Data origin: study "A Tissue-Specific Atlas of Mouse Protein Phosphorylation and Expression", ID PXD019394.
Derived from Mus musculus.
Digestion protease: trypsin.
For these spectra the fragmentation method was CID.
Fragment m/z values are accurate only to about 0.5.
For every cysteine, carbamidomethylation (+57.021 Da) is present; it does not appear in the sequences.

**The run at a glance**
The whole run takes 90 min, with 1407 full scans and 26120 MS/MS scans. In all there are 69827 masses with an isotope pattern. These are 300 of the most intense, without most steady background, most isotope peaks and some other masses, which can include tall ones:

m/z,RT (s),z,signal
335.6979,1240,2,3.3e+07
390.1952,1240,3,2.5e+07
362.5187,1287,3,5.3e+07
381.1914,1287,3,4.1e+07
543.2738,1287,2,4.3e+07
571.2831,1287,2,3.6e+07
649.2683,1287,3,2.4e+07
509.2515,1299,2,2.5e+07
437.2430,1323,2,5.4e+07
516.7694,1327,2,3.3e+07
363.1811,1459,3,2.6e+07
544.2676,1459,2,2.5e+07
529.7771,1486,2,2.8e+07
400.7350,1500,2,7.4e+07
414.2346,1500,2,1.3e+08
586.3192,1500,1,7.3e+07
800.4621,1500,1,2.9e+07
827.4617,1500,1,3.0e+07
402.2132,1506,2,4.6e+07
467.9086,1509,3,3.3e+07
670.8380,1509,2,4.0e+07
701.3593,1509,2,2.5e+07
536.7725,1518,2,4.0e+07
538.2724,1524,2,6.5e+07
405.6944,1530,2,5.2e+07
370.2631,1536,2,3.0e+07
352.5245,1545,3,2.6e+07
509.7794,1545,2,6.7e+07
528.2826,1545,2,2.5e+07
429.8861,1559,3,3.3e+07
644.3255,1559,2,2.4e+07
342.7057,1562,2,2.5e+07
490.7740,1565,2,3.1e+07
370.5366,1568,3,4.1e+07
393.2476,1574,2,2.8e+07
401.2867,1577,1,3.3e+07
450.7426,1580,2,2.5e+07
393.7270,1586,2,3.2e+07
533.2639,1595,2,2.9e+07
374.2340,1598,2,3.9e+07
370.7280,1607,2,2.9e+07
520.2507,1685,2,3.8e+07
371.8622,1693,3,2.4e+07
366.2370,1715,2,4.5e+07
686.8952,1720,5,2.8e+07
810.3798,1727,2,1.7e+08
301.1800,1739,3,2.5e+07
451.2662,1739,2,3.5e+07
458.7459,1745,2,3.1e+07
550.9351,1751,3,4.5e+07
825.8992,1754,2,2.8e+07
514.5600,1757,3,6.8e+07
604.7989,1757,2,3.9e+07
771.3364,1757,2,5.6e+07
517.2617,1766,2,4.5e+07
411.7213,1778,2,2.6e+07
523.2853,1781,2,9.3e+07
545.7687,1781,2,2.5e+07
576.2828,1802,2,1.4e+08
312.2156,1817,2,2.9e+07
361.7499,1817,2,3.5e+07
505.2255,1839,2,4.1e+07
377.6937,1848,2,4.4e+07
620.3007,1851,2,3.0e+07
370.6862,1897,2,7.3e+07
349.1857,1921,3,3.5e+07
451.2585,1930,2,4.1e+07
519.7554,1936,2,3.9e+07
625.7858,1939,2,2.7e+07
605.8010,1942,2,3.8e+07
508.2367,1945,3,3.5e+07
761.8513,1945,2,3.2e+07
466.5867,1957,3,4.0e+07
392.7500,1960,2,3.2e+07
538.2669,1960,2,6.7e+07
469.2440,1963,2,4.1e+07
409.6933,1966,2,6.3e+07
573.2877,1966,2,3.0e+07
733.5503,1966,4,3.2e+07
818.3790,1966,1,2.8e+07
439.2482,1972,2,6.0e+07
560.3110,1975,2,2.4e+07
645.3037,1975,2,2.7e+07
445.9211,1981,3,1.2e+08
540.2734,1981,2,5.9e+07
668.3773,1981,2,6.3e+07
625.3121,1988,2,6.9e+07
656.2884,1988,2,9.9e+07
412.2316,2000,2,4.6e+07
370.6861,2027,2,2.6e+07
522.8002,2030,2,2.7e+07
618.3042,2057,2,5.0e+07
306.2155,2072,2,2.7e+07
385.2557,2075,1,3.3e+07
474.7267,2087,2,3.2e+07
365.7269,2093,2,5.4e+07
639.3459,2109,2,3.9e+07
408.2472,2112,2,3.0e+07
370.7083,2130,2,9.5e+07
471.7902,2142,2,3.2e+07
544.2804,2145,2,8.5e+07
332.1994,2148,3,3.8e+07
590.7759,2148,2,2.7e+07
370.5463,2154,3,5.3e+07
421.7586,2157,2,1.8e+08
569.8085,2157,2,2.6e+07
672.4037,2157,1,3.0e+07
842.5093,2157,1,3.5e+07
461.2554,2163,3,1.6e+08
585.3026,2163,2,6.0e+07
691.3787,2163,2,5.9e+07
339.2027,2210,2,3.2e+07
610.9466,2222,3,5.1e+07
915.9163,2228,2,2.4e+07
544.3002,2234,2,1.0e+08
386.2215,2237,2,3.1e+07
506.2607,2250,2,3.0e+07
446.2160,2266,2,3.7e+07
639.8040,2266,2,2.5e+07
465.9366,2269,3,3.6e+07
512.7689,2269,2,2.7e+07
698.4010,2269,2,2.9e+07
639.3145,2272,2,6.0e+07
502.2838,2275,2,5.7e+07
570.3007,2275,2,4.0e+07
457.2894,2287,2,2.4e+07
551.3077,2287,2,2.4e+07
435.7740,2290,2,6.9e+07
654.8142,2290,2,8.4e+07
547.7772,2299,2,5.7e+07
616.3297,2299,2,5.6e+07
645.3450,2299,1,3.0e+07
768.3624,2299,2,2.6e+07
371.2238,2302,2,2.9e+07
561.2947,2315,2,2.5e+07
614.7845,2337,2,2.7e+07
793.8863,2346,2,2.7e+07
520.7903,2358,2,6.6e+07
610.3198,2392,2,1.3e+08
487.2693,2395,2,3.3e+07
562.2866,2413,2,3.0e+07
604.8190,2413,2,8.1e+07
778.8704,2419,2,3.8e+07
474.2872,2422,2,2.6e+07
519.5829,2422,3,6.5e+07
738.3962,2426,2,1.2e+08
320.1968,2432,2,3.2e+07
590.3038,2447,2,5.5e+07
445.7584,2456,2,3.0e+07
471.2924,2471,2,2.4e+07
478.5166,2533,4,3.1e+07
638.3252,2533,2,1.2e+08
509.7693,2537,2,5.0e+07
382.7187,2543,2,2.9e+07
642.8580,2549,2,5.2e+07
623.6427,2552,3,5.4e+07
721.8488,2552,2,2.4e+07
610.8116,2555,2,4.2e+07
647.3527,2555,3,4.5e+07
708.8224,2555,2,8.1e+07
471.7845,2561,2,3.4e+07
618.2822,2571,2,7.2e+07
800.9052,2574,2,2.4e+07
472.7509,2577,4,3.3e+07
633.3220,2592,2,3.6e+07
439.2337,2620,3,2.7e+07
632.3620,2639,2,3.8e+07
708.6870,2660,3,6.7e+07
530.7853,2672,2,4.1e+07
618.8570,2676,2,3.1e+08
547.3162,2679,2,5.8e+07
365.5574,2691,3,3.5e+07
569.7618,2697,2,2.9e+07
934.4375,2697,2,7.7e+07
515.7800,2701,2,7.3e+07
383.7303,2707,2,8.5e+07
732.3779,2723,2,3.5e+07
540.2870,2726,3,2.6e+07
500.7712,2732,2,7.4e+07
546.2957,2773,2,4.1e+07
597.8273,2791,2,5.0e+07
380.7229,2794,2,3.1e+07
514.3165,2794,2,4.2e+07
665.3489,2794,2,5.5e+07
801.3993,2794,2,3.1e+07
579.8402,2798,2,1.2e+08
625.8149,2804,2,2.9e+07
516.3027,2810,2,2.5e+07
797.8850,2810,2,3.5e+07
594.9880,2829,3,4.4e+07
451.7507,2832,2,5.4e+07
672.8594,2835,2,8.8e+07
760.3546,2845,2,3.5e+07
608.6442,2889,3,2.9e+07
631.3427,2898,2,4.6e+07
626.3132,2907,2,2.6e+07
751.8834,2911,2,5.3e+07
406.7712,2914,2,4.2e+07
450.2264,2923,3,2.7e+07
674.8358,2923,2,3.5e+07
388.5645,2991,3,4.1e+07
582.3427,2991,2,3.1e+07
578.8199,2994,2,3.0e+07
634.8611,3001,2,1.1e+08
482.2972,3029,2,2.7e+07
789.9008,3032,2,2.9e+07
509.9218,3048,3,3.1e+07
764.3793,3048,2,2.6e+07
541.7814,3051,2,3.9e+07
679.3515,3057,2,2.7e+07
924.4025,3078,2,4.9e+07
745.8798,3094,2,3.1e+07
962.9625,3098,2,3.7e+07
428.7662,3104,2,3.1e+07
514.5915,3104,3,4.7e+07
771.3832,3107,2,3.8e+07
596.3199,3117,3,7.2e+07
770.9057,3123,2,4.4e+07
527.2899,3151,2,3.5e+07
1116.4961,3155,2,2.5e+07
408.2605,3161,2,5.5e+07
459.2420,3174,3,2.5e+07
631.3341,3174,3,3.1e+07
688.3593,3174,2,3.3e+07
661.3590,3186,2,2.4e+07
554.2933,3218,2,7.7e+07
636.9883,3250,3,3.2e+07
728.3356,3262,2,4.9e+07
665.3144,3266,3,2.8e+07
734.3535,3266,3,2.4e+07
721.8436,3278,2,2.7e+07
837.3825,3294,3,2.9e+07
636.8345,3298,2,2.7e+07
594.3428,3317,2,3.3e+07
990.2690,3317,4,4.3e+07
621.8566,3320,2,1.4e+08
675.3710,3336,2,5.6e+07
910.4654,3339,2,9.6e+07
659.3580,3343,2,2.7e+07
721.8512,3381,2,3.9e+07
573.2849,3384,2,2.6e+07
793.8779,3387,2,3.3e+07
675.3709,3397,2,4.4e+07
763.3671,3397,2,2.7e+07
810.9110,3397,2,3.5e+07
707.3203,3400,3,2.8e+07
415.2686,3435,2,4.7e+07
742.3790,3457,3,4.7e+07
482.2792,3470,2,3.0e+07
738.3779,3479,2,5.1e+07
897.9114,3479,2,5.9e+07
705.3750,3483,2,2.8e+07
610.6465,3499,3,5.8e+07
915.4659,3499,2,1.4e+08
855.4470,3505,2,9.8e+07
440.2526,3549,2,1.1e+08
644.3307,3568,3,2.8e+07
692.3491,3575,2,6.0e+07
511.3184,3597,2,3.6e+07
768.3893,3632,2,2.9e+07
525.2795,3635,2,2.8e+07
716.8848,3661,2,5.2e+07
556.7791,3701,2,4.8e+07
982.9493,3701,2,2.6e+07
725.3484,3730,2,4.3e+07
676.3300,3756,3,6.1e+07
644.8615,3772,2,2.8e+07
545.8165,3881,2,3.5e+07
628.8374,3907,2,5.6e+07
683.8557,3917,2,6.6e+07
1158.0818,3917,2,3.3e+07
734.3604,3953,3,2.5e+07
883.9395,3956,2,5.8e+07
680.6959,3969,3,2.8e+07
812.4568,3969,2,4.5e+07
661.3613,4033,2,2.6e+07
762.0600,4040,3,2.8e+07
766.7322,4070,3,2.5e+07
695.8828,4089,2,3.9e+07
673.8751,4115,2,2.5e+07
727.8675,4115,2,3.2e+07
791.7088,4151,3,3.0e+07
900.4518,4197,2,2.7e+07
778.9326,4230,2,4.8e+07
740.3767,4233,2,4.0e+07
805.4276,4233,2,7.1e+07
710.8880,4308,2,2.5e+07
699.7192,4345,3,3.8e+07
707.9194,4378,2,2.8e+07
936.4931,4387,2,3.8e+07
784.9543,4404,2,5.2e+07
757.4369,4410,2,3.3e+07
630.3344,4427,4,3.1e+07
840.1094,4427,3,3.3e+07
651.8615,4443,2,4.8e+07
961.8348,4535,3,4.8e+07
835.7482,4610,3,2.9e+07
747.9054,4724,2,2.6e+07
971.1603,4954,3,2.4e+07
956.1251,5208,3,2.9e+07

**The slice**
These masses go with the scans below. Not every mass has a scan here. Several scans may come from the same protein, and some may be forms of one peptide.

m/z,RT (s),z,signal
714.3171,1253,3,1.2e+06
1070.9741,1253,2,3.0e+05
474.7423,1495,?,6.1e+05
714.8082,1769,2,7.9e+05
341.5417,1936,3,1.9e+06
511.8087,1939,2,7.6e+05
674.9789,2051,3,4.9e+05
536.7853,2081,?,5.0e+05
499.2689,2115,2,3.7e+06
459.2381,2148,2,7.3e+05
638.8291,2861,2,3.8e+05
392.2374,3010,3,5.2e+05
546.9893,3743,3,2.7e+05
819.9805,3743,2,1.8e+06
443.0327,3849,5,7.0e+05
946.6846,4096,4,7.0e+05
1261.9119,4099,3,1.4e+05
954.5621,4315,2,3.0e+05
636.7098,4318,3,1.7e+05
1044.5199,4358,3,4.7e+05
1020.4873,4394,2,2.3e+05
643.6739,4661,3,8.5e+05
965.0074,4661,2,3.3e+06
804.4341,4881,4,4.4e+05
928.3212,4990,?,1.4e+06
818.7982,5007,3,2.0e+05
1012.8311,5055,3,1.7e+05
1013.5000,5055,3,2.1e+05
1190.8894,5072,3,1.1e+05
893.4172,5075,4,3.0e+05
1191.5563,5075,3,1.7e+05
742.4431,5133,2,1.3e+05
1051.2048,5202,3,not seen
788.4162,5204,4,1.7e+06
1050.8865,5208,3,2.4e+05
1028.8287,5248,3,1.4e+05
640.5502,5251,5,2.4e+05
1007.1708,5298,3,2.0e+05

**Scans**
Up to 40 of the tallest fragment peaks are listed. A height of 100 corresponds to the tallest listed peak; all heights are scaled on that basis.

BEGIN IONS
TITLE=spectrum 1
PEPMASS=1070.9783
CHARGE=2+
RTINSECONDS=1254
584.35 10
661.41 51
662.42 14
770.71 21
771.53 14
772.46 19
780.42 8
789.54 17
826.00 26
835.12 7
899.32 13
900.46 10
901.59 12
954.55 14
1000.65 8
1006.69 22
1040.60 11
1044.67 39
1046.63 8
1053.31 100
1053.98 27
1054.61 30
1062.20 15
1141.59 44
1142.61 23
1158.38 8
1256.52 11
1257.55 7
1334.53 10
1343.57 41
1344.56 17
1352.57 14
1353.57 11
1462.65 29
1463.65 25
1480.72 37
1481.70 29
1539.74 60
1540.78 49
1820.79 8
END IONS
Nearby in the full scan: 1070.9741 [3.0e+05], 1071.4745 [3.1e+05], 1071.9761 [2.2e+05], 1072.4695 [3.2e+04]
Fragment assignments: b5-H2O (584.35), y6 (661.41), y6 M+1 (662.42), y14^2 (770.71), y7-NH3 (772.46), b7-H2O (780.42), y7 or b14^2 (789.54), b9 (1000.65), y18^2 (1006.69), y9 (1054.61), p-H2O^2 (1062.20), y10 (1141.59), y10 M+1 (1142.61), y11 (1256.52), y11 M+1 (1257.55), y12 (1343.57), y12 M+1 (1344.56), b12 (1352.57), b12 M+1 (1353.57), b13-H2O (1462.65), b13 (1480.72), b13 M+1 (1481.70), y14 (1539.74), y14 M+1 (1540.78), b16 (1820.79)
ID: ESQEQPVSDSHQQPNESSK
P(correct): 0.99
From: SPARC-like protein 1 (Sparcl1, P70663)

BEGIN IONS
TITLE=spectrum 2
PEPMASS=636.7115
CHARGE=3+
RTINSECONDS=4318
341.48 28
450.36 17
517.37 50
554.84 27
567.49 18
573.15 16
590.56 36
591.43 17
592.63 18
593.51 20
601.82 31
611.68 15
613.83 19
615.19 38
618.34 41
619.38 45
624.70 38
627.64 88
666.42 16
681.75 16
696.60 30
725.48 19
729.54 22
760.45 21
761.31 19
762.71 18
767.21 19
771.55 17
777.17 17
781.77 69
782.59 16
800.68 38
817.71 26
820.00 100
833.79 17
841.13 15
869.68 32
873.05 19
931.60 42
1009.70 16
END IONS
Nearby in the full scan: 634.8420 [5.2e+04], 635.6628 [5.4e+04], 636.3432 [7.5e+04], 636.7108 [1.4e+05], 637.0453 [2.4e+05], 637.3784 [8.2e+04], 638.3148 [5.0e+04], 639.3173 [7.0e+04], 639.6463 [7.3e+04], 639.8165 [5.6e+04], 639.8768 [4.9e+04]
Fragment assignments: y8^2 (450.36), y4 (517.37), b12^2 (554.84), b13^2 (590.56), b6 (593.51), y12^2 (615.19), b15^2 (696.60), y6 (729.54), y15-H2O^2 (762.71), y15^2 (771.55), y7 (800.68), b17^2 (817.71), y16^2 (820.00), y17^2 (869.68), b11 or y9-H2O (1009.70)
ID: VAVPLLSSGGQVAVLELQK
P(correct): 0.99
From: Coronin-7 (Coro7, Q9D2V7)

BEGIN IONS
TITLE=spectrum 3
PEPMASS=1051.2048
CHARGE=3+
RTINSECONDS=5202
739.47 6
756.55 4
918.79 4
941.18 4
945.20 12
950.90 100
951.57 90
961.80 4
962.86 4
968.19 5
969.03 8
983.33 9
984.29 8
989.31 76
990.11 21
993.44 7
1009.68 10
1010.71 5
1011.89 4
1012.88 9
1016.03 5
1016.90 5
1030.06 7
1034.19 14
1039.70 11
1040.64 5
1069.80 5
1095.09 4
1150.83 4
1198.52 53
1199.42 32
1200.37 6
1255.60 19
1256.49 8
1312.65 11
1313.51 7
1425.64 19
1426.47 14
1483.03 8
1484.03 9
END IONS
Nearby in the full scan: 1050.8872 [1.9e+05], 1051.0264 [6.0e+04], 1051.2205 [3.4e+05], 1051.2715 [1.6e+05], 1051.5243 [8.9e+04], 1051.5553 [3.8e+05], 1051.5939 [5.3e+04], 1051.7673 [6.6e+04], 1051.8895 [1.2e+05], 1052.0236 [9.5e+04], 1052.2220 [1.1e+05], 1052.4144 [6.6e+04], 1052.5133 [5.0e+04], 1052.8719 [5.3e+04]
Fragment assignments: y26^3 (950.90), y27^3 (989.31), y9 (1009.68), y9 M+1 (1010.71), y22^2 (1198.52), y23^2 (1255.60), y24^2 (1312.65), y26^2 (1425.64), y27^2 (1483.03)
ID: SVDPENN(deam)PTLVEVLEGVVHLPETVHTAVR
P(correct): 0.30
Alternative assignments: SVDPEN(deam)NPTLVEVLEGVVHLPETVHTAVR (confidence 0.10)
The fragments leave the site open.
From: Transportin-3 (Tnpo3, Q6P2B1), if the peptide is right

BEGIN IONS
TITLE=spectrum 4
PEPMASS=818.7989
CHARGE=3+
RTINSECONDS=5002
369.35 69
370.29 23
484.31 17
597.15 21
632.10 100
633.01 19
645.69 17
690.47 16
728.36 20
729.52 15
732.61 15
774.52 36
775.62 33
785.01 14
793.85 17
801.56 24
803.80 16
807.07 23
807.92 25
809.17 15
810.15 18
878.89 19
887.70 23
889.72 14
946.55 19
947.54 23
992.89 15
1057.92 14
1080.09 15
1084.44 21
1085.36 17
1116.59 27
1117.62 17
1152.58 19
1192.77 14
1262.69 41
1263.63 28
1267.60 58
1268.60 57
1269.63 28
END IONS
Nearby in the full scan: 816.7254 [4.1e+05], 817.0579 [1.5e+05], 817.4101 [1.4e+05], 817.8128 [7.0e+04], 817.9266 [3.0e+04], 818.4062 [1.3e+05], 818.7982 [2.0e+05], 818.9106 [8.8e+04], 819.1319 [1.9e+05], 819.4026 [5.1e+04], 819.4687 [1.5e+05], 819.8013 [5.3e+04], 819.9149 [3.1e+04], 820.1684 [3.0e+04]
Fragment assignments: b11^2 (597.15), y10^2 (632.10), b12^2 (645.69), y12^2 (732.61), y6 (774.52), y7 (887.70), y18^2 (1057.92), b19^2 (1084.44), b11 (1192.77), y10 (1262.69), y10 M+1 (1263.63)
ID: VLKPVVELLSNPDYINQMLLR
P(correct): 0.90
From: Sorting nexin-25 (Snx25, Q3ZT31)

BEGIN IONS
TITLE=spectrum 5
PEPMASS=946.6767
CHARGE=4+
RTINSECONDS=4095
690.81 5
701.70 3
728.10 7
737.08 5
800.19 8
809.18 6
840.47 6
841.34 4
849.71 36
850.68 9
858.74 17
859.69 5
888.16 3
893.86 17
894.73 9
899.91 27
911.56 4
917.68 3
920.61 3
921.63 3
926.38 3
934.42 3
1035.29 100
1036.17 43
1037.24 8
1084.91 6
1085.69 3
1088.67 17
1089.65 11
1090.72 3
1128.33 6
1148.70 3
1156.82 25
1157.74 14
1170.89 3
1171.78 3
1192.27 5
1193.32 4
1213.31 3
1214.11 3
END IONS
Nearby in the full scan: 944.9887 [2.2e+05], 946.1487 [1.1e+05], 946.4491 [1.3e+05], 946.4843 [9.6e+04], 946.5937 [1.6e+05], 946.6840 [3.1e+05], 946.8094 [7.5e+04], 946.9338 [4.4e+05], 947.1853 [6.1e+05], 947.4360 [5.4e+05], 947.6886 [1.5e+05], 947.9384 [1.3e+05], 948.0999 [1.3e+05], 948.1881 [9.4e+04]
Fragment assignments: y14^2 or b16-H2O^2 (849.71), b16^2 (858.74), y18^2 (1035.29), b9 (1088.67), b9 M+1 (1089.65), y21^2 (1156.82), y22^2 (1192.27)
ID: AVEFHEDLFPDTAGSVPASDAHMWWAGDNQQVQK
P(correct): 0.90
From: Coronin-7 (Coro7, Q9D2V7)

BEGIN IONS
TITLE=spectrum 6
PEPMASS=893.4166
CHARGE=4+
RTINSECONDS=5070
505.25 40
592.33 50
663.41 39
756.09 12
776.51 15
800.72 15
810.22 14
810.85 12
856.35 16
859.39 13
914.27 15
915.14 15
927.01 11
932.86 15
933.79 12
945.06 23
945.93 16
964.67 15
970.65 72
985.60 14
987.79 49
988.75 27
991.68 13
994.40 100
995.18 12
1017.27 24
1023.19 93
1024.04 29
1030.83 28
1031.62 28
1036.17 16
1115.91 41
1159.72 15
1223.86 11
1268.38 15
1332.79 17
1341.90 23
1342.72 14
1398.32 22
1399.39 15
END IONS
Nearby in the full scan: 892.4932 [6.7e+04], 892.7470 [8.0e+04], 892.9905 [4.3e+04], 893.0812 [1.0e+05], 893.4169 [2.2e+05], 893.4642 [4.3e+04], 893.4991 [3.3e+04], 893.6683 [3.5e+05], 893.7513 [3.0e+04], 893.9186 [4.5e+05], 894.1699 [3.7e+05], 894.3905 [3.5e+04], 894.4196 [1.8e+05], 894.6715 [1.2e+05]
Fragment assignments: y5 (505.25), y6 (592.33), y7 (663.41), y14^2 (756.09), y8 (776.51), b15^2 (856.35), b16^2 or y25^3 (914.27), b24^3 (932.86), b17^2 (987.79), b27^3 (1023.19), b18^2 (1030.83), b22^2 (1268.38), b23-H2O^2 (1332.79), b23^2 (1341.90), b24^2 (1398.32)
ID: HVTYLGCHSDLVTDLDFSPFDDFLLASGSADR
P(correct): 0.90
From: Coronin-7 (Coro7, Q9D2V7)

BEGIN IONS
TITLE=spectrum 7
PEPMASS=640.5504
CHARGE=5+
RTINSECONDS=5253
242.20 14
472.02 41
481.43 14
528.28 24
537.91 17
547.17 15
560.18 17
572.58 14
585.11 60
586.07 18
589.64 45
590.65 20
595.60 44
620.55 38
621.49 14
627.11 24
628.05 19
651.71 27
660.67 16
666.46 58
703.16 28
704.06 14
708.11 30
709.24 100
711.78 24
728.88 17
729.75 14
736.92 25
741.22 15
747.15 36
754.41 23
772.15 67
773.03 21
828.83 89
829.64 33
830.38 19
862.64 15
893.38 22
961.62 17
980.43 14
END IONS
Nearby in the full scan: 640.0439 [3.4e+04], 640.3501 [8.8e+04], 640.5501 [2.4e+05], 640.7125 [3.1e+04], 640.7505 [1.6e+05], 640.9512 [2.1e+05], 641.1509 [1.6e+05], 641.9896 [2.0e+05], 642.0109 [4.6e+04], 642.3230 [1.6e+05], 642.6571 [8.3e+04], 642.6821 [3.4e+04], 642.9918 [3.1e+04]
Fragment assignments: y8^2 (472.02), y9^2 (528.28), y10^2 (585.11), y16^3 (595.60), y11^2 (620.55), y18^3 (666.46), y14^2 or b14^2 (772.15), y15^2 or b15^2 (828.83), b9 (961.62), b18^2 (980.43)
ID: ALAVMSCEVLQVLQLSDTAIIPISHHVPR isolated at M+1
P(correct): 0.75
Alternative assignments: ALAVMSCEVLQVLQ(deam)LSDTAIIPISHHVPR (confidence 0.05); ALAVMSCEVLQ(deam)VLQLSDTAIIPISHHVPR (confidence 0.05)
From: Coronin-7 (Coro7, Q9D2V7)

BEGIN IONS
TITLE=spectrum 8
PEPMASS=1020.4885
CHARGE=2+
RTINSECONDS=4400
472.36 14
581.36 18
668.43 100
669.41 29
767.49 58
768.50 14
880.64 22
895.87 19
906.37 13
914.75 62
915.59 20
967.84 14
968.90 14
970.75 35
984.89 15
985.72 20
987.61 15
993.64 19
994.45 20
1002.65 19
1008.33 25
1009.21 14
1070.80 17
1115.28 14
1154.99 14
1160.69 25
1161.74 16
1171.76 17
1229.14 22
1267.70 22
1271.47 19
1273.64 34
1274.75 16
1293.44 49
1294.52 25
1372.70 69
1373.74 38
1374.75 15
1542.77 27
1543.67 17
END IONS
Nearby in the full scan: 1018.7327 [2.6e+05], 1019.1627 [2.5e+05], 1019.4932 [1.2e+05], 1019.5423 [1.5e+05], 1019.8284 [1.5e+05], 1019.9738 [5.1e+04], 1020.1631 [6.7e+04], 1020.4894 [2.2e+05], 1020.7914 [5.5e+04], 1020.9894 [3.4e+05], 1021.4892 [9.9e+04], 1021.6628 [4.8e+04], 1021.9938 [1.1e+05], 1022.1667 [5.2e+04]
Fragment assignments: y5 (581.36), y6 (668.43), y6 M+1 (669.41), y7 (767.49), y7 M+1 (768.50), y8 (880.64), y16^2 (914.75), y9 (993.64), b10 (1160.69), b10 M+1 (1161.74), y12 (1267.70), b11 (1273.64), b11 M+1 (1274.75), b12 (1372.70), b12 M+1 (1373.74), y14 (1542.77), y14 M+1 (1543.67)
ID: IVWVCDGGCLLVSGFDSR
P(correct): 0.90
From: Coronin-7 (Coro7, Q9D2V7)

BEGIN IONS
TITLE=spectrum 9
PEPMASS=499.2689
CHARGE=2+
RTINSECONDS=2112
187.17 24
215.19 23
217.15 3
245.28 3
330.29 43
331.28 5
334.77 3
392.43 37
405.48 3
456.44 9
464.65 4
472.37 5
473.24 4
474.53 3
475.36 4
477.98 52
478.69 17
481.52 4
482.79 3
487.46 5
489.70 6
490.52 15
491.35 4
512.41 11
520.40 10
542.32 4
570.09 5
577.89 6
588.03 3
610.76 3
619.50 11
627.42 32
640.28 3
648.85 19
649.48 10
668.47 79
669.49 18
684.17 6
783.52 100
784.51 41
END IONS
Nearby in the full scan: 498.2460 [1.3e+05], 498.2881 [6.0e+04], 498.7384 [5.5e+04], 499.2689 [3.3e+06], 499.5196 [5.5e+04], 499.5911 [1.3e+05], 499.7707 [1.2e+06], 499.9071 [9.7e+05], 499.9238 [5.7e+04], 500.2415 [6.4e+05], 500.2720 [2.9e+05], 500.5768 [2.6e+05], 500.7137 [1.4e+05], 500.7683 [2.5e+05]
Fragment assignments: a2 (187.17), b2 (215.19), b3 (330.29), y6^2 (334.77), y7^2 (392.43), y4 (456.44), p-H2O^2 (490.52), b5 (542.32), y6 (668.47), y6 M+1 (669.49), y7 (783.52), y7 M+1 (784.51)
ID: TLDPDPAIR
P(correct): 0.40
From: Exportin-2 (Cse1l, Q9ERK4), if the peptide is right

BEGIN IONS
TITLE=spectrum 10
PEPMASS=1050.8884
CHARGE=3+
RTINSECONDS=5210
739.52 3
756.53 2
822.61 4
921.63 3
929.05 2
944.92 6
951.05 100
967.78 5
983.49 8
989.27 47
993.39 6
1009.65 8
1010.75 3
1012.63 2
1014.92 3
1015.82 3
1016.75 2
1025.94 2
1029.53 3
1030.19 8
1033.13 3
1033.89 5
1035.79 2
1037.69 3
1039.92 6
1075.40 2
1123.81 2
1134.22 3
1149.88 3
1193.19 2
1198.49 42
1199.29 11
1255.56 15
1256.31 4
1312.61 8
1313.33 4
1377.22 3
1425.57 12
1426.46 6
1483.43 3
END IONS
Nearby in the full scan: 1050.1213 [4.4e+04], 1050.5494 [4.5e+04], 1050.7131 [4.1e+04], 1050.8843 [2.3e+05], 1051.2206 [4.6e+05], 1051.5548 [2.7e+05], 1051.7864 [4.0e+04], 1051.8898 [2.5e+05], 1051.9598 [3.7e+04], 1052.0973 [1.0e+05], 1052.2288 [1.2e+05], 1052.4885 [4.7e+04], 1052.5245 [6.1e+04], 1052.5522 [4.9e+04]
Fragment assignments: y15^2 (822.61), y27^3 (989.27), y9 (1009.65), y9 M+1 (1010.75), b19^2 (1014.92), y21^2 (1149.88), y22^2 (1198.49), y23^2 (1255.56), y24^2 (1312.61), y26^2 (1425.57)
ID: SVDPENNPTLVEVLEGVVHLPETVHTAVR
P(correct): 0.90
From: Transportin-3 (Tnpo3, Q6P2B1)

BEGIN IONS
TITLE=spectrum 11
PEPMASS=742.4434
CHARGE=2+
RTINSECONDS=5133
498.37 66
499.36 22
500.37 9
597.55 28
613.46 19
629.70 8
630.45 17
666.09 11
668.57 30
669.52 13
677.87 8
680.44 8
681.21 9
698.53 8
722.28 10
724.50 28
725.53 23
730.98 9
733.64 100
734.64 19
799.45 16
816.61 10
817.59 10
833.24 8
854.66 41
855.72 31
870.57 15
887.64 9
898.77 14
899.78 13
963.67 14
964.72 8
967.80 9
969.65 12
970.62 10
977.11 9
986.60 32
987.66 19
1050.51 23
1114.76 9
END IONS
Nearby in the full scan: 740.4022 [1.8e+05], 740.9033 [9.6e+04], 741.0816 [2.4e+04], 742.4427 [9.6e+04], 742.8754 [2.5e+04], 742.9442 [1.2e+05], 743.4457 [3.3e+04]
Fragment assignments: y4 (498.37), y5 (597.55), b5-NH3 (613.46), b5 (630.45), y6 (668.57), y6 M+1 (669.52), p-H2O^2 (733.64), b6-NH3 (799.45), b6 (816.61), y7 (854.66), b7-NH3 (870.57), b7 (887.64), y8 (967.80), b8-NH3 (969.65), b8 (986.60), b8 M+1 (987.66), y9 (1114.76)
ID: QLQFLWAVPLIR
P(correct): 0.99
From: Ubiquitin-protein ligase E3B (Ube3b, Q9ES34)

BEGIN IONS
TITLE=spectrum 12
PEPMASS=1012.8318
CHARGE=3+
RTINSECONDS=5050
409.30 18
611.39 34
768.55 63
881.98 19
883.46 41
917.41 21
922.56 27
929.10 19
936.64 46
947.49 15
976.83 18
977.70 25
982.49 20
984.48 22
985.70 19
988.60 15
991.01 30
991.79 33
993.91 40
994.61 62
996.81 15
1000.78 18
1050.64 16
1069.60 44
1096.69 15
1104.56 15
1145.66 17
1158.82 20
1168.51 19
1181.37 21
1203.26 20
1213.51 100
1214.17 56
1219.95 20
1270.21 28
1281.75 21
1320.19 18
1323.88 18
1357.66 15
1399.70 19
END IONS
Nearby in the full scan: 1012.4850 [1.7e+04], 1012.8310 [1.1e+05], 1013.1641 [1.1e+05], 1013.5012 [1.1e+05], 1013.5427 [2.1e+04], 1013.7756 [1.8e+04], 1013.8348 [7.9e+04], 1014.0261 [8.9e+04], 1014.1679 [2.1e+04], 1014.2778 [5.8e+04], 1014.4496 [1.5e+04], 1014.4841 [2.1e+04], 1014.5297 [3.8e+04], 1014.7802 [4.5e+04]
Fragment assignments: y3 (409.30), b6 (611.39), y6 (768.55), y7 (883.46), b9 (922.56), y16^2 (936.64), b19^2 (984.48), y17^2 (993.91), b10 (1050.64), y8 (1069.60), y9 (1168.51), y21^2 (1213.51), y22^2 (1270.21), y10 (1281.75), b13 (1323.88)
ID: LPDTALPTLQN(deam)GTAVM(ox)DLVWDPFDPHR
P(correct): 0.85
From: Coronin-7 (Coro7, Q9D2V7)

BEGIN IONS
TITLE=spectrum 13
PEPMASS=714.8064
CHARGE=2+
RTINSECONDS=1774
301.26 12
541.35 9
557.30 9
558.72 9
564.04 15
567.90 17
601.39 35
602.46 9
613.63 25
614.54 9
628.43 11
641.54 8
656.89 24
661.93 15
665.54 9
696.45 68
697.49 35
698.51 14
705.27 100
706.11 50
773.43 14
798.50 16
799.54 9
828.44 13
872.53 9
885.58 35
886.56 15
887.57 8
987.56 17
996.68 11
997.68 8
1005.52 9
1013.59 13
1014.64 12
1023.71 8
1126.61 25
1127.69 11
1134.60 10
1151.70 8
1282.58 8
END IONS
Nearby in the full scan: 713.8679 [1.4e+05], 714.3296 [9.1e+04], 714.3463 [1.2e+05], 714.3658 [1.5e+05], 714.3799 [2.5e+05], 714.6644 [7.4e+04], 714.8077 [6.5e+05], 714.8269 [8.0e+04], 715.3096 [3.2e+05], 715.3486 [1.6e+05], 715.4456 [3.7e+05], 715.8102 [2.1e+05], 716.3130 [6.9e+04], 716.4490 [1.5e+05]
Fragment assignments: y5^2 (301.26), y9^2 (567.90), y5 (601.39), y5 M+1 (602.46), y10^2 (641.54), b6 (828.44), y8-H2O (987.56), y8 (1005.52), y9 (1134.60), b10 (1282.58)
ID: FFEECDPNKDK
P(correct): 0.55
From: SPARC-like protein 1 (Sparcl1, P70663), if the peptide is right

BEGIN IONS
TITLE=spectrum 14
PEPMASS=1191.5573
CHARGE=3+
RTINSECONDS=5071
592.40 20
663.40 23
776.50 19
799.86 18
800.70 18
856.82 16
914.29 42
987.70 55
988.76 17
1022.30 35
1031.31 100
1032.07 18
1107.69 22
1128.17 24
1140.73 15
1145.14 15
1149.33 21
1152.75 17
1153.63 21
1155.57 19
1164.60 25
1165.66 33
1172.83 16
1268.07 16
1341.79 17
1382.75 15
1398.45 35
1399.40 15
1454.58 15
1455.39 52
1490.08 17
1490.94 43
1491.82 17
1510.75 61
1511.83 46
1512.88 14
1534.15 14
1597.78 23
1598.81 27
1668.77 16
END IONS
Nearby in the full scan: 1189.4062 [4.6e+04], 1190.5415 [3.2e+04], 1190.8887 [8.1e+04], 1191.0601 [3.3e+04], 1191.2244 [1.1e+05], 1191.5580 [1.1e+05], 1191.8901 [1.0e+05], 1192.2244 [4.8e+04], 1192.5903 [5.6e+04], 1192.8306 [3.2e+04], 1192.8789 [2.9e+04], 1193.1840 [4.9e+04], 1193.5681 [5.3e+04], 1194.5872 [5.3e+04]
Fragment assignments: y6 (592.40), y7 (663.40), y8 (776.50), b14^2 or y15^2 (799.86), b15^2 (856.82), b16^2 or y25^3 (914.29), b17^2 (987.70), b18-H2O^2 (1022.30), b18^2 (1031.31), b22^2 (1268.07), b23^2 (1341.79), b12 (1382.75), b24^2 (1398.45), b25^2 (1454.58), b26^2 (1490.08), y14 (1510.75), y14 M+1 (1511.83), b27^2 (1534.15), y15 (1597.78), b14 (1598.81)
ID: HVTYLGCHSDLVTDLDFSPFDDFLLASGSADR isolated at M+2
P(correct): 0.90
From: Coronin-7 (Coro7, Q9D2V7)

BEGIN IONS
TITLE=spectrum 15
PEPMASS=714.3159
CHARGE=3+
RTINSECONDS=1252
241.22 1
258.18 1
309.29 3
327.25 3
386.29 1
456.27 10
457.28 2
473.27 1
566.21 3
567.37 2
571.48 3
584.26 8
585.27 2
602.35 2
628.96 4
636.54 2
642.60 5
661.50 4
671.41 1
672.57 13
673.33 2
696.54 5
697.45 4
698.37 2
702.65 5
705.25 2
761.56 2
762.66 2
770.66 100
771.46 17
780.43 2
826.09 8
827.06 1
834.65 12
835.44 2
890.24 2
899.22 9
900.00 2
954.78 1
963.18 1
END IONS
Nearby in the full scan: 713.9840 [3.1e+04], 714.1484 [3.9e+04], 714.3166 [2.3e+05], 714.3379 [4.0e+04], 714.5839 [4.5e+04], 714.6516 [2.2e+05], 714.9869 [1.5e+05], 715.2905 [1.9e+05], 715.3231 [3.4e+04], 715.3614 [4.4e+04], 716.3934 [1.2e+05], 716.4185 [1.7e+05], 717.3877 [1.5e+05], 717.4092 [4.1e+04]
Fragment assignments: b3-H2O (327.25), b4-H2O (456.27), b4-H2O M+1 (457.28), y10^2 (571.48), b5-H2O (584.26), b5 (602.35), y11^2 (628.96), y6 (661.50), y12^2 (672.57), y14^2 (770.66), y15^2 (834.65), y16^2 (899.22)
ID: ESQEQPVSDSHQQPNESSK
P(correct): 0.99
From: SPARC-like protein 1 (Sparcl1, P70663)

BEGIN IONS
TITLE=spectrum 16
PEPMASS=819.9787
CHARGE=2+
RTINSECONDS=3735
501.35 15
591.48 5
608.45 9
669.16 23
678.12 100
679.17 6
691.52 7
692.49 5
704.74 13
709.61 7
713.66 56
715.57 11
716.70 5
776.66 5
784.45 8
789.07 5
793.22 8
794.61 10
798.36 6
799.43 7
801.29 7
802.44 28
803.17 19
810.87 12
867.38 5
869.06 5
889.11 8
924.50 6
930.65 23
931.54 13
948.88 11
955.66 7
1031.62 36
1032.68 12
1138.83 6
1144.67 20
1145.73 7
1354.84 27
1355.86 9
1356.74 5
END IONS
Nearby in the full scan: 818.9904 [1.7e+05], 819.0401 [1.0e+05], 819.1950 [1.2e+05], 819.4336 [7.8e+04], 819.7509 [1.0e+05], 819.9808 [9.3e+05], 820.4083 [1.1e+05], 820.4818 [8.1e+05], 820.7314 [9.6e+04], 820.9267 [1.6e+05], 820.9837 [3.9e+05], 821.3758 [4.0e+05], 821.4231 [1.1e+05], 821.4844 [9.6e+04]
Fragment assignments: y4 (501.35), b6-NH3 (591.48), b6 (608.45), y12-H2O^2 (669.16), y12^2 (678.12), b7-H2O (691.52), b7 (709.61), y13^2 (713.66), y6 (715.57), y6 M+1 (716.70), y7-NH3 (799.43), p-H2O^2 (810.87), b9 (924.50), y8 (930.65), y8 M+1 (931.54), y9 (1031.62), y9 M+1 (1032.68), b11 (1138.83), y10 (1144.67), y10 M+1 (1145.73), y12 (1354.84), y12 M+1 (1355.86)
ID: VNAPILTNTTLNVIR
P(correct): 0.99
From: Syndetin (Vps50, Q8CI71)

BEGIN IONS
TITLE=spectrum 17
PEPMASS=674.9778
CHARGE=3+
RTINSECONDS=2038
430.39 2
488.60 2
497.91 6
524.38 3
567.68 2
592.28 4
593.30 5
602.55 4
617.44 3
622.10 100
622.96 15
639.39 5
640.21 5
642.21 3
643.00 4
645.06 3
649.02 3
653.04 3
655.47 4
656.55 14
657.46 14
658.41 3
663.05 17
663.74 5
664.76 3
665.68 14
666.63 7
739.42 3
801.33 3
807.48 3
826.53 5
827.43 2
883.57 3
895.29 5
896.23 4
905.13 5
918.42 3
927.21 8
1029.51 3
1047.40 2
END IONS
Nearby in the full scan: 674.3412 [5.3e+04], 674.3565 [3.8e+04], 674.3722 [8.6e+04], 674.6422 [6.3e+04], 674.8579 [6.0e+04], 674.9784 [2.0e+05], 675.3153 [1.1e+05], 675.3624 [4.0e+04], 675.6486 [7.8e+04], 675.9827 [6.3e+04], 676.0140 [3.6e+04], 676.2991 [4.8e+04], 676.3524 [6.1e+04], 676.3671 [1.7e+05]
Fragment assignments: y10^2 (497.91), y6 (592.28), b6 (602.55), b13^2 (643.00), y13^2 (663.05), y7 (739.42), y8 (826.53), y8 M+1 (827.43), y17^2 (883.57), y18^2 (927.21), b10 (1029.51)
ID: GISTDKPSENPASFGESGDK
P(correct): 0.85
From: Synergin gamma (Synrg, Q5SV85)

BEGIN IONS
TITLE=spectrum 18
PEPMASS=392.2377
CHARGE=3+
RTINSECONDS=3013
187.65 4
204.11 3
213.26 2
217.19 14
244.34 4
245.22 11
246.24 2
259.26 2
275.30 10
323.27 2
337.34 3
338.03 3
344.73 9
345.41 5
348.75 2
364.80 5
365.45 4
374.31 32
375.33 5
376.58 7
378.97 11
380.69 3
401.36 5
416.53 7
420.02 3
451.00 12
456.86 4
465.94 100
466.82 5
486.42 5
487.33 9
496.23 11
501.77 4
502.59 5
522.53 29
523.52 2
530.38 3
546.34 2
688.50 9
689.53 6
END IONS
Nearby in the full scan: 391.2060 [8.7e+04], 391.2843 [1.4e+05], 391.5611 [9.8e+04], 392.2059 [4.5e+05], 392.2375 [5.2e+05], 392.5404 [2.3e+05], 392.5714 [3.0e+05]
Fragment assignments: y5^2 (244.34), y3 (275.30), y6^2 (337.34), b5^2 (344.73), y4 (374.31), y4 M+1 (375.33), b6^2 (401.36), b7^2 (451.00), b8^2 (486.42), y5 (487.33), b5 (688.50)
ID: KPIYWIVAGK
P(correct): 0.99
From: Syndetin (Vps50, Q8CI71)

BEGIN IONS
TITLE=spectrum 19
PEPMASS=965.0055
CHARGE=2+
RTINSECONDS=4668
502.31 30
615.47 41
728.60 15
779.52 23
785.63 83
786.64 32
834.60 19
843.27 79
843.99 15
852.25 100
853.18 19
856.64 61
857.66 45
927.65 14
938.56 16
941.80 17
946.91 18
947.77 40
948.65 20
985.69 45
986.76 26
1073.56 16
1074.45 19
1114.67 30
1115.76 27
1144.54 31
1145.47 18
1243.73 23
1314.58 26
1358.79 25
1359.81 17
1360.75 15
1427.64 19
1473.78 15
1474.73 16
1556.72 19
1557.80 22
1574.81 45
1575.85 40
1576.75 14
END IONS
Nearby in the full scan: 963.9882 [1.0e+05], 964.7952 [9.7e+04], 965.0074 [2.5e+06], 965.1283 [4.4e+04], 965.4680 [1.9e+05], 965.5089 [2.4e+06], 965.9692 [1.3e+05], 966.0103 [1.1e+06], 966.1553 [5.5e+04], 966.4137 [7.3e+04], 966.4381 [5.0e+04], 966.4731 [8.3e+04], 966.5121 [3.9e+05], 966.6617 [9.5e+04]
Fragment assignments: y4 (502.31), y5 (615.47), y6 (728.60), y7 (785.63), y7 M+1 (786.64), y15^2 (852.25), y8 (856.64), y9 (985.69), y9 M+1 (986.76), b9 (1073.56), y10 (1114.67), y10 M+1 (1115.76), b10 (1144.54), b10 M+1 (1145.47), y11 (1243.73), b12 (1314.58), y12 (1358.79), y12 M+1 (1359.81), b13 (1427.64), y13 (1473.78), y13 M+1 (1474.73), b14 (1556.72), y14-NH3 (1557.80), y14 (1574.81), y14 M+1 (1575.85)
ID: LLQTDDEEEAGLLELLK
P(correct): 0.99
From: Exportin-2 (Cse1l, Q9ERK4)

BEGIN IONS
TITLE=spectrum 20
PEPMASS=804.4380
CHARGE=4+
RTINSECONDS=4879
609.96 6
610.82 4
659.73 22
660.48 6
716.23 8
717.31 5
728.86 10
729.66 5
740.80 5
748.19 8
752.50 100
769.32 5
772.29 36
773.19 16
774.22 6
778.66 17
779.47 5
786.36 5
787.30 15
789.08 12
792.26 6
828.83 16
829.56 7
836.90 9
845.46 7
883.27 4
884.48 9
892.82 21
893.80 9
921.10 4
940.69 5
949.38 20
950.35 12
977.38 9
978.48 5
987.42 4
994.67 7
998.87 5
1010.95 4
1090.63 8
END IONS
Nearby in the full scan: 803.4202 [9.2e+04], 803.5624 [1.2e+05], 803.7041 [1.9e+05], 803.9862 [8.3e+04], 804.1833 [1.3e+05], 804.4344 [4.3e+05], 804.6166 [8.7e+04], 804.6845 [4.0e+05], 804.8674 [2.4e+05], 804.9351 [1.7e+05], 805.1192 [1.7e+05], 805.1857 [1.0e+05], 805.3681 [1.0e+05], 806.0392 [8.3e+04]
Fragment assignments: y14^2 (772.29), y15^2 (828.83), b15^2 (836.90), y7 (845.46), y16^2 (892.82), y17^2 or a9 (949.38), b9 (977.38), b9 M+1 (978.48), b10 (1090.63)
ID: ALAVM(ox)SCEVLQVLQLSDTAIIPISHHVPR isolated at M+1
P(correct): 0.80
Alternative assignments: ALAVM(ox)SCEVLQVLQ(deam)LSDTAIIPISHHVPR (confidence 0.05)
Deamidation and a 13C precursor both add about 1 Da.
From: Coronin-7 (Coro7, Q9D2V7)

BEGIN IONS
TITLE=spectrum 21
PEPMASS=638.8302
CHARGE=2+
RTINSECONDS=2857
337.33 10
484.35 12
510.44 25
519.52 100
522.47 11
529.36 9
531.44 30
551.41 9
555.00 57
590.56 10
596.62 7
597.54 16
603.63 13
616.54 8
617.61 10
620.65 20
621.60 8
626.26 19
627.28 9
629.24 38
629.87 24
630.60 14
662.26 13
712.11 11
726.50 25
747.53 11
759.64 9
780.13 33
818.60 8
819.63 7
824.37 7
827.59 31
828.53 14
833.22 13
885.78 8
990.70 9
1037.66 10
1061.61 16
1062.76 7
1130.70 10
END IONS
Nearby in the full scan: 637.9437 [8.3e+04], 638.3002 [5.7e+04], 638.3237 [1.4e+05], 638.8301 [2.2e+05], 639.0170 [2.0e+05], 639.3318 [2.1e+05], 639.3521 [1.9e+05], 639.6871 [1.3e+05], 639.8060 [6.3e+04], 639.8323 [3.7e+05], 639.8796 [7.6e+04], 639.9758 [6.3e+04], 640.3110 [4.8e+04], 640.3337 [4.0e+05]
Fragment assignments: b3 (337.33), y4 (484.35), y9-H2O^2 (510.44), y9^2 (519.52), b5 (551.41), y5 (597.54), p-H2O^2 (629.87), y6 (726.50), y7 (827.59), y7 M+1 (828.53), y9 (1037.66), b10 (1130.70)
ID: (pyro)-QQPLTELEAHK
P(correct): 0.99
From: Coronin-7 (Coro7, Q9D2V7)

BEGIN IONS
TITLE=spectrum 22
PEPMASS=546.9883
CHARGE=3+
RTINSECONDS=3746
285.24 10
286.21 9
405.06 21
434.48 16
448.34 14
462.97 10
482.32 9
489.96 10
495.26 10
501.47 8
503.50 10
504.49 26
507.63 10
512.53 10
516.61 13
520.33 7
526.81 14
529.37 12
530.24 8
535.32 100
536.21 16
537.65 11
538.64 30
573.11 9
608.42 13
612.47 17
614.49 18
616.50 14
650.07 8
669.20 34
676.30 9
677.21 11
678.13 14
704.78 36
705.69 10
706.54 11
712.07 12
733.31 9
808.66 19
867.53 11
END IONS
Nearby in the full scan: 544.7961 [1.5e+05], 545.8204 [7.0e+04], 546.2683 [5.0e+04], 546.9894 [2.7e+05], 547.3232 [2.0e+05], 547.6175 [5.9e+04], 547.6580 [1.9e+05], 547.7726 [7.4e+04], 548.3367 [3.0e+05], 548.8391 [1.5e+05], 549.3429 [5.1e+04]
Same neutral mass as scan 16, at another charge and at about the same time. Recurring here: that scan's b6, y4 and y12^2.
Fragment assignments: b3 (285.24), b9^2 (462.97), b5 (495.26), y4 (501.47), b10-H2O^2 (504.49), y9^2 (516.61), y10^2 (573.11), b6 (608.42), y5 (614.49), b13^2 (676.30), y12^2 (678.13), b14^2 (733.31)
ID: VNAPILTNTTLNVIR
P(correct): 0.90
From: Syndetin (Vps50, Q8CI71)

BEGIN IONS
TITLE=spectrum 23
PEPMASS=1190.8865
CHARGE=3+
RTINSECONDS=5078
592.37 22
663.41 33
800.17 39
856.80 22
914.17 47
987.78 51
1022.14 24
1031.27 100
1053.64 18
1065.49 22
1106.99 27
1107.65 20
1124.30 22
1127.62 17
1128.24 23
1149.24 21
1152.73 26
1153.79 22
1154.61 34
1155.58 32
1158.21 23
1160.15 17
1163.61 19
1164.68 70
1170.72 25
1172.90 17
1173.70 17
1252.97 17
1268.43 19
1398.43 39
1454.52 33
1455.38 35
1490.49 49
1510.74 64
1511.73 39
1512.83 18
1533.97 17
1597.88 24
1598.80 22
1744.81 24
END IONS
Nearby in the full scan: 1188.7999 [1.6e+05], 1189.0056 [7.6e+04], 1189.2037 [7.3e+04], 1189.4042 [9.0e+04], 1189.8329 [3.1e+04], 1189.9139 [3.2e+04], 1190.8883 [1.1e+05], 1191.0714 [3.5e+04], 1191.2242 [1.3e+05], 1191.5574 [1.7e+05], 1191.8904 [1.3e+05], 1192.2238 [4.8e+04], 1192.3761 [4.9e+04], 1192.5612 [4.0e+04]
The same neutral mass as scan 6, in a different charge state and at about the same time. The peaks in common include that scan's b15^2, b17^2, b18^2, b22^2, b24^2, y6 and y7.
Fragment assignments: y6 (592.37), y7 (663.41), b14^2 (800.17), b15^2 (856.80), b16^2 (914.17), b17^2 (987.78), b18-H2O^2 (1022.14), b18^2 (1031.27), b10 (1170.72), b22^2 (1268.43), b24^2 (1398.43), b25^2 (1454.52), b26^2 (1490.49), y14 (1510.74), y14 M+1 (1511.73), b27^2 (1533.97), y15 (1597.88), y16 (1744.81)
ID: HVTYLGCHSDLVTDLDFSPFDDFLLASGSADR
P(correct): 0.90
From: Coronin-7 (Coro7, Q9D2V7)

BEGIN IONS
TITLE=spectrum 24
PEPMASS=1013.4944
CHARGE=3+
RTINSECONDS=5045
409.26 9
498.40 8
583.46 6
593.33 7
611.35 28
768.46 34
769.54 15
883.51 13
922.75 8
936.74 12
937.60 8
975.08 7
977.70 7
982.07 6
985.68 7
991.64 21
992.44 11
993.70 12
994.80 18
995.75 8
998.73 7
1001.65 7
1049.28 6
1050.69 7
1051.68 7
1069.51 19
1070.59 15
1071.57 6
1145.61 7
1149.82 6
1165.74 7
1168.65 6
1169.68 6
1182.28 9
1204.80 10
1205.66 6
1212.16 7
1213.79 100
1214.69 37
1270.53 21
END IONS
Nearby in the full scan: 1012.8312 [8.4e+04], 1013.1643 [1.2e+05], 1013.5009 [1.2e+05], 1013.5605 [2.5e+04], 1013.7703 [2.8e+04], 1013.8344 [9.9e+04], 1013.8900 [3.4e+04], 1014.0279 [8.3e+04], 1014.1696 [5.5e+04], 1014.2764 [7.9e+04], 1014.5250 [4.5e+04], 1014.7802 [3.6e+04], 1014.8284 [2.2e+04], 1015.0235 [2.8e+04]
Fragment assignments: y3 (409.26), b5 (498.40), b6-H2O (593.33), b6 (611.35), y6 (768.46), y6 M+1 (769.54), y7 (883.51), y16^2 (936.74), b10 (1050.69), y8 (1069.51), y8 M+1 (1070.59), b11 (1165.74), y9 (1168.65), y9 M+1 (1169.68), y21-H2O^2 or b12-H2O (1204.80), y21^2 (1213.79), y22^2 (1270.53)
ID: LPDTALPTLQN(deam)GTAVM(ox)DLVWDPFDPHR isolated at M+2
P(correct): 0.85
From: Coronin-7 (Coro7, Q9D2V7)

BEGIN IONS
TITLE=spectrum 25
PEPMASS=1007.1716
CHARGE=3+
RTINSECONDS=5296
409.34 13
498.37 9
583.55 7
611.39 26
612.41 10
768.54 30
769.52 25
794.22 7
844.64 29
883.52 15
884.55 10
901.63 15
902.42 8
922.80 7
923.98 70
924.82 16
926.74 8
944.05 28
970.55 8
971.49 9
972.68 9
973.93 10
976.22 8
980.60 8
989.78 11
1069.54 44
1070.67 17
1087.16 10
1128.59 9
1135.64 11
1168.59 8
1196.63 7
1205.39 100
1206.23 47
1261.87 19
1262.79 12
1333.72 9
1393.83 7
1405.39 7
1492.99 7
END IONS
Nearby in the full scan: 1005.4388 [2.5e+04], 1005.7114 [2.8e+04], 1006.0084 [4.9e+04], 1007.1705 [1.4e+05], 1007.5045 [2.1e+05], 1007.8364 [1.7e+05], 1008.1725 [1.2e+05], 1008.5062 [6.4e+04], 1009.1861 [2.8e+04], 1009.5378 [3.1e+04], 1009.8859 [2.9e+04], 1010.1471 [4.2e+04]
Against scan 12, this peptide measures about 16.98 Da lighter. The peaks in common include scan 12's b6, b9, y3, y6, y7, y8 and y9. Moved by the same mass, divided by the ion's charge: scan 12's b19^2 to 976.22, y21^2 to 1205.39, y22^2 to 1261.87.
Fragment assignments: y3 (409.34), b5 (498.37), b6 (611.39), b6 M+1 (612.41), y6 (768.54), y7 (883.52), y7 M+1 (884.55), b9 (922.80), b18^2 (926.74), b19^2 (976.22), y8 (1069.54), y8 M+1 (1070.67), y9 (1168.59), y21^2 (1205.39), y22^2 (1261.87), b14 (1393.83), y25^2 (1405.39), b15 (1492.99)
ID: LPDTALPTLQNGTAVMDLVWDPFDPHR
P(correct): 0.90
From: Coronin-7 (Coro7, Q9D2V7)

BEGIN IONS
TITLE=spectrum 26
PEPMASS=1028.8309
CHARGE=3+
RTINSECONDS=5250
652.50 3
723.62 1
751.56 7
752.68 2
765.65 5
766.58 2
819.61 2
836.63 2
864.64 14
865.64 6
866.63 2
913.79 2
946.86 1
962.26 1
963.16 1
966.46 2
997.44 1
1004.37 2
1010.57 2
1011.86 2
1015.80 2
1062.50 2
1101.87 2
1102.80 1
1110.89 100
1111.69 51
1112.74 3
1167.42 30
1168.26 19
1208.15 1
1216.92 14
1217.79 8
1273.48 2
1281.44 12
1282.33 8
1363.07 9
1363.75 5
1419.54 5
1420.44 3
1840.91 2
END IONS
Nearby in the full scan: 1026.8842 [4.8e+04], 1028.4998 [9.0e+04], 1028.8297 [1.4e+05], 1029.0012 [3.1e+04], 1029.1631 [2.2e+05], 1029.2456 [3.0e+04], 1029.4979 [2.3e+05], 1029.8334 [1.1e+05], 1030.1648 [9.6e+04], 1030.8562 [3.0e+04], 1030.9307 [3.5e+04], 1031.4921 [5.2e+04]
Fragment assignments: b5 (652.50), b6 (751.56), b6 M+1 (752.68), a7 (836.63), b7 (864.64), b7 M+1 (865.64), y18^2 (1062.50), y19^2 (1110.89), y20^2 (1167.42), y21^2 (1216.92), y22^2 (1281.44), y23^2 (1363.07), y12 (1419.54), y12 M+1 (1420.44)
ID: VFLYEVLPEAPFFLECN(deam)SFTSPDPHK
P(correct): 0.80
From: Coronin-7 (Coro7, Q9D2V7), if the peptide is right

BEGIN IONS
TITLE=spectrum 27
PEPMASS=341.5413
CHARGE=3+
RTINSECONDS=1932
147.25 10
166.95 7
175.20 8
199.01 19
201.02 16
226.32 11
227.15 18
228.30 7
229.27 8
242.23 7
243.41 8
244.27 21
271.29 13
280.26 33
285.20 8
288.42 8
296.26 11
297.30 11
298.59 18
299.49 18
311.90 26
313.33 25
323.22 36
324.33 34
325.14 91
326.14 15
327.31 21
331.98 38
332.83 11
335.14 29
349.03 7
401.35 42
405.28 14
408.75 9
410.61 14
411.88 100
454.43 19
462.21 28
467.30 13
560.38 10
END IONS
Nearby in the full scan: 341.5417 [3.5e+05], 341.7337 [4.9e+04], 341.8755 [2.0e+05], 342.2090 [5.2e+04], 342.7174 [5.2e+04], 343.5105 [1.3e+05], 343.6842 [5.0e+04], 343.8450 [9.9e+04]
Fragment assignments: y1 (175.20), y2-NH3 (271.29), b3-H2O (280.26), y5^2 (285.20), y2 (288.42), b6^2 (311.90), y3 (401.35), y7^2 (411.88), b4 (454.43)
ID: EAPRPALLR
P(correct): 0.98
From: P2X purinoceptor 7 (P2rx7, Q9Z1M0)

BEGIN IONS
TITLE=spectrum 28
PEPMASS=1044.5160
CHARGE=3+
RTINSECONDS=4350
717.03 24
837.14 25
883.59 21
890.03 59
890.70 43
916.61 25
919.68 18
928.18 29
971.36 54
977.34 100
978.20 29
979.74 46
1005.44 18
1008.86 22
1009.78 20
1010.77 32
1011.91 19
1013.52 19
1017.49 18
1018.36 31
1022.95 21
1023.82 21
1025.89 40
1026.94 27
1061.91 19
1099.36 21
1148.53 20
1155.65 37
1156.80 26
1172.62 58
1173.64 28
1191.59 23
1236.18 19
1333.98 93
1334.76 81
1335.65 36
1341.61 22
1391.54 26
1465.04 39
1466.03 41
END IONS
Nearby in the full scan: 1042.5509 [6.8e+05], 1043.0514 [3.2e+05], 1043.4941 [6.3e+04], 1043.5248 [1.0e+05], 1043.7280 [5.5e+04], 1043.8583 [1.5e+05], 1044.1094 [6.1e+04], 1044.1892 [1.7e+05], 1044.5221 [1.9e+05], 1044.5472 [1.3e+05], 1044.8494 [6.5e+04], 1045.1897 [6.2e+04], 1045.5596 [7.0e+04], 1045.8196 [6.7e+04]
Fragment assignments: y9 (916.61), y20^2 (979.74), b20^2 (1008.86), b22-H2O^2 (1099.36), b11-H2O or y12-NH3 (1155.65), y12 (1172.62), b13-NH3 (1341.61), y29^2 (1466.03)
ID: VTVDQAEETTVGQAEEATVGQAGEAILSQAK isolated at M+1
P(correct): 0.45
Alternative assignments: VTVDQAEETTVGQ(deam)AEEATVGQAGEAILSQAK (confidence 0.05)
Deamidation and a 13C precursor both add about 1 Da.
From: A-kinase anchor protein 5 (Akap5, D3YVF0), if the peptide is right

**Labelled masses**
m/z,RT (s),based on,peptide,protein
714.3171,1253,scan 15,ESQEQPVSDSHQQPNESSK,Sparcl1
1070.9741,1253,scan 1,ESQEQPVSDSHQQPNESSK,Sparcl1
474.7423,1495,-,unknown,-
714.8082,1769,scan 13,FFEECDPNKDK (uncertain),"Sparcl1, if the peptide is right"
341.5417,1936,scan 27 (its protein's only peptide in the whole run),EAPRPALLR,P2rx7 (rests on one peptide)
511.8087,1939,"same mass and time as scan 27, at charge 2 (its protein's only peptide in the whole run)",EAPRPALLR,P2rx7 (rests on one peptide)
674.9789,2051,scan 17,GISTDKPSENPASFGESGDK,Synrg
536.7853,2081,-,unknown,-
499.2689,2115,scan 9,TLDPDPAIR (only a guess),"Cse1l, if the peptide is right"
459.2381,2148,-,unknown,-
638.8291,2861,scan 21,(pyro)-QQPLTELEAHK,Coro7
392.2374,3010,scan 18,KPIYWIVAGK,Vps50
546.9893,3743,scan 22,VNAPILTNTTLNVIR,Vps50
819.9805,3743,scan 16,VNAPILTNTTLNVIR,Vps50
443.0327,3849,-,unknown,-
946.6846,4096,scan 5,AVEFHEDLFPDTAGSVPASDAHMWWAGDNQQVQK,Coro7
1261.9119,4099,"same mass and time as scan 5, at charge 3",AVEFHEDLFPDTAGSVPASDAHMWWAGDNQQVQK,Coro7
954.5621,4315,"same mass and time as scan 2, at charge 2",VAVPLLSSGGQVAVLELQK,Coro7
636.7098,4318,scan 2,VAVPLLSSGGQVAVLELQK,Coro7
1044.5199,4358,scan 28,VTVDQAEETTVGQAEEATVGQAGEAILSQAK isolated at M+1 (only a guess),"Akap5, if the peptide is right"
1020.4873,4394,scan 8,IVWVCDGGCLLVSGFDSR,Coro7
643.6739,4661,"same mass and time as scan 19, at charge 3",LLQTDDEEEAGLLELLK,Cse1l
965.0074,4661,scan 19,LLQTDDEEEAGLLELLK,Cse1l
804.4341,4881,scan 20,ALAVM(ox)SCEVLQVLQLSDTAIIPISHHVPR isolated at M+1 (uncertain),Coro7
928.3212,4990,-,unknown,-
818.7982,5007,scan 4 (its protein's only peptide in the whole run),VLKPVVELLSNPDYINQMLLR,Snx25 (rests on one peptide)
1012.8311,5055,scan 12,LPDTALPTLQN(deam)GTAVM(ox)DLVWDPFDPHR,Coro7
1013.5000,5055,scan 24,LPDTALPTLQN(deam)GTAVM(ox)DLVWDPFDPHR isolated at M+2,Coro7
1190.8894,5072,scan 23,HVTYLGCHSDLVTDLDFSPFDDFLLASGSADR,Coro7
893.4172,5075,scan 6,HVTYLGCHSDLVTDLDFSPFDDFLLASGSADR,Coro7
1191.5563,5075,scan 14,HVTYLGCHSDLVTDLDFSPFDDFLLASGSADR isolated at M+2,Coro7
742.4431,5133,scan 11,QLQFLWAVPLIR,Ube3b
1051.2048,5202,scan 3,SVDPENN(deam)PTLVEVLEGVVHLPETVHTAVR (only a guess),"Tnpo3, if the peptide is right"
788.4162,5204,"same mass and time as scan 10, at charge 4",SVDPENNPTLVEVLEGVVHLPETVHTAVR,Tnpo3
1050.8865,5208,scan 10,SVDPENNPTLVEVLEGVVHLPETVHTAVR,Tnpo3
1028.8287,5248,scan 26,VFLYEVLPEAPFFLECN(deam)SFTSPDPHK (uncertain),"Coro7, if the peptide is right"
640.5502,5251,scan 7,ALAVMSCEVLQVLQLSDTAIIPISHHVPR isolated at M+1 (modification uncertain),Coro7
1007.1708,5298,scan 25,LPDTALPTLQNGTAVMDLVWDPFDPHR,Coro7

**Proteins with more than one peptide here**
- Scans 2, 5, 6, 7, 8, 12, 14, 20, 21, 23, 24 and 25: 7 peptides of Coronin-7 (Coro7, Q9D2V7). These scans cover residues 69-100, 158-168, 319-347, 349-382, 508-526, 530-556 and 684-701 of its 922 residues. Scan 26 may belong here too.
- Scans 16, 18 and 22: 2 peptides of Syndetin (Vps50, Q8CI71). These scans cover residues 602-616 and 778-787 of its 964 residues.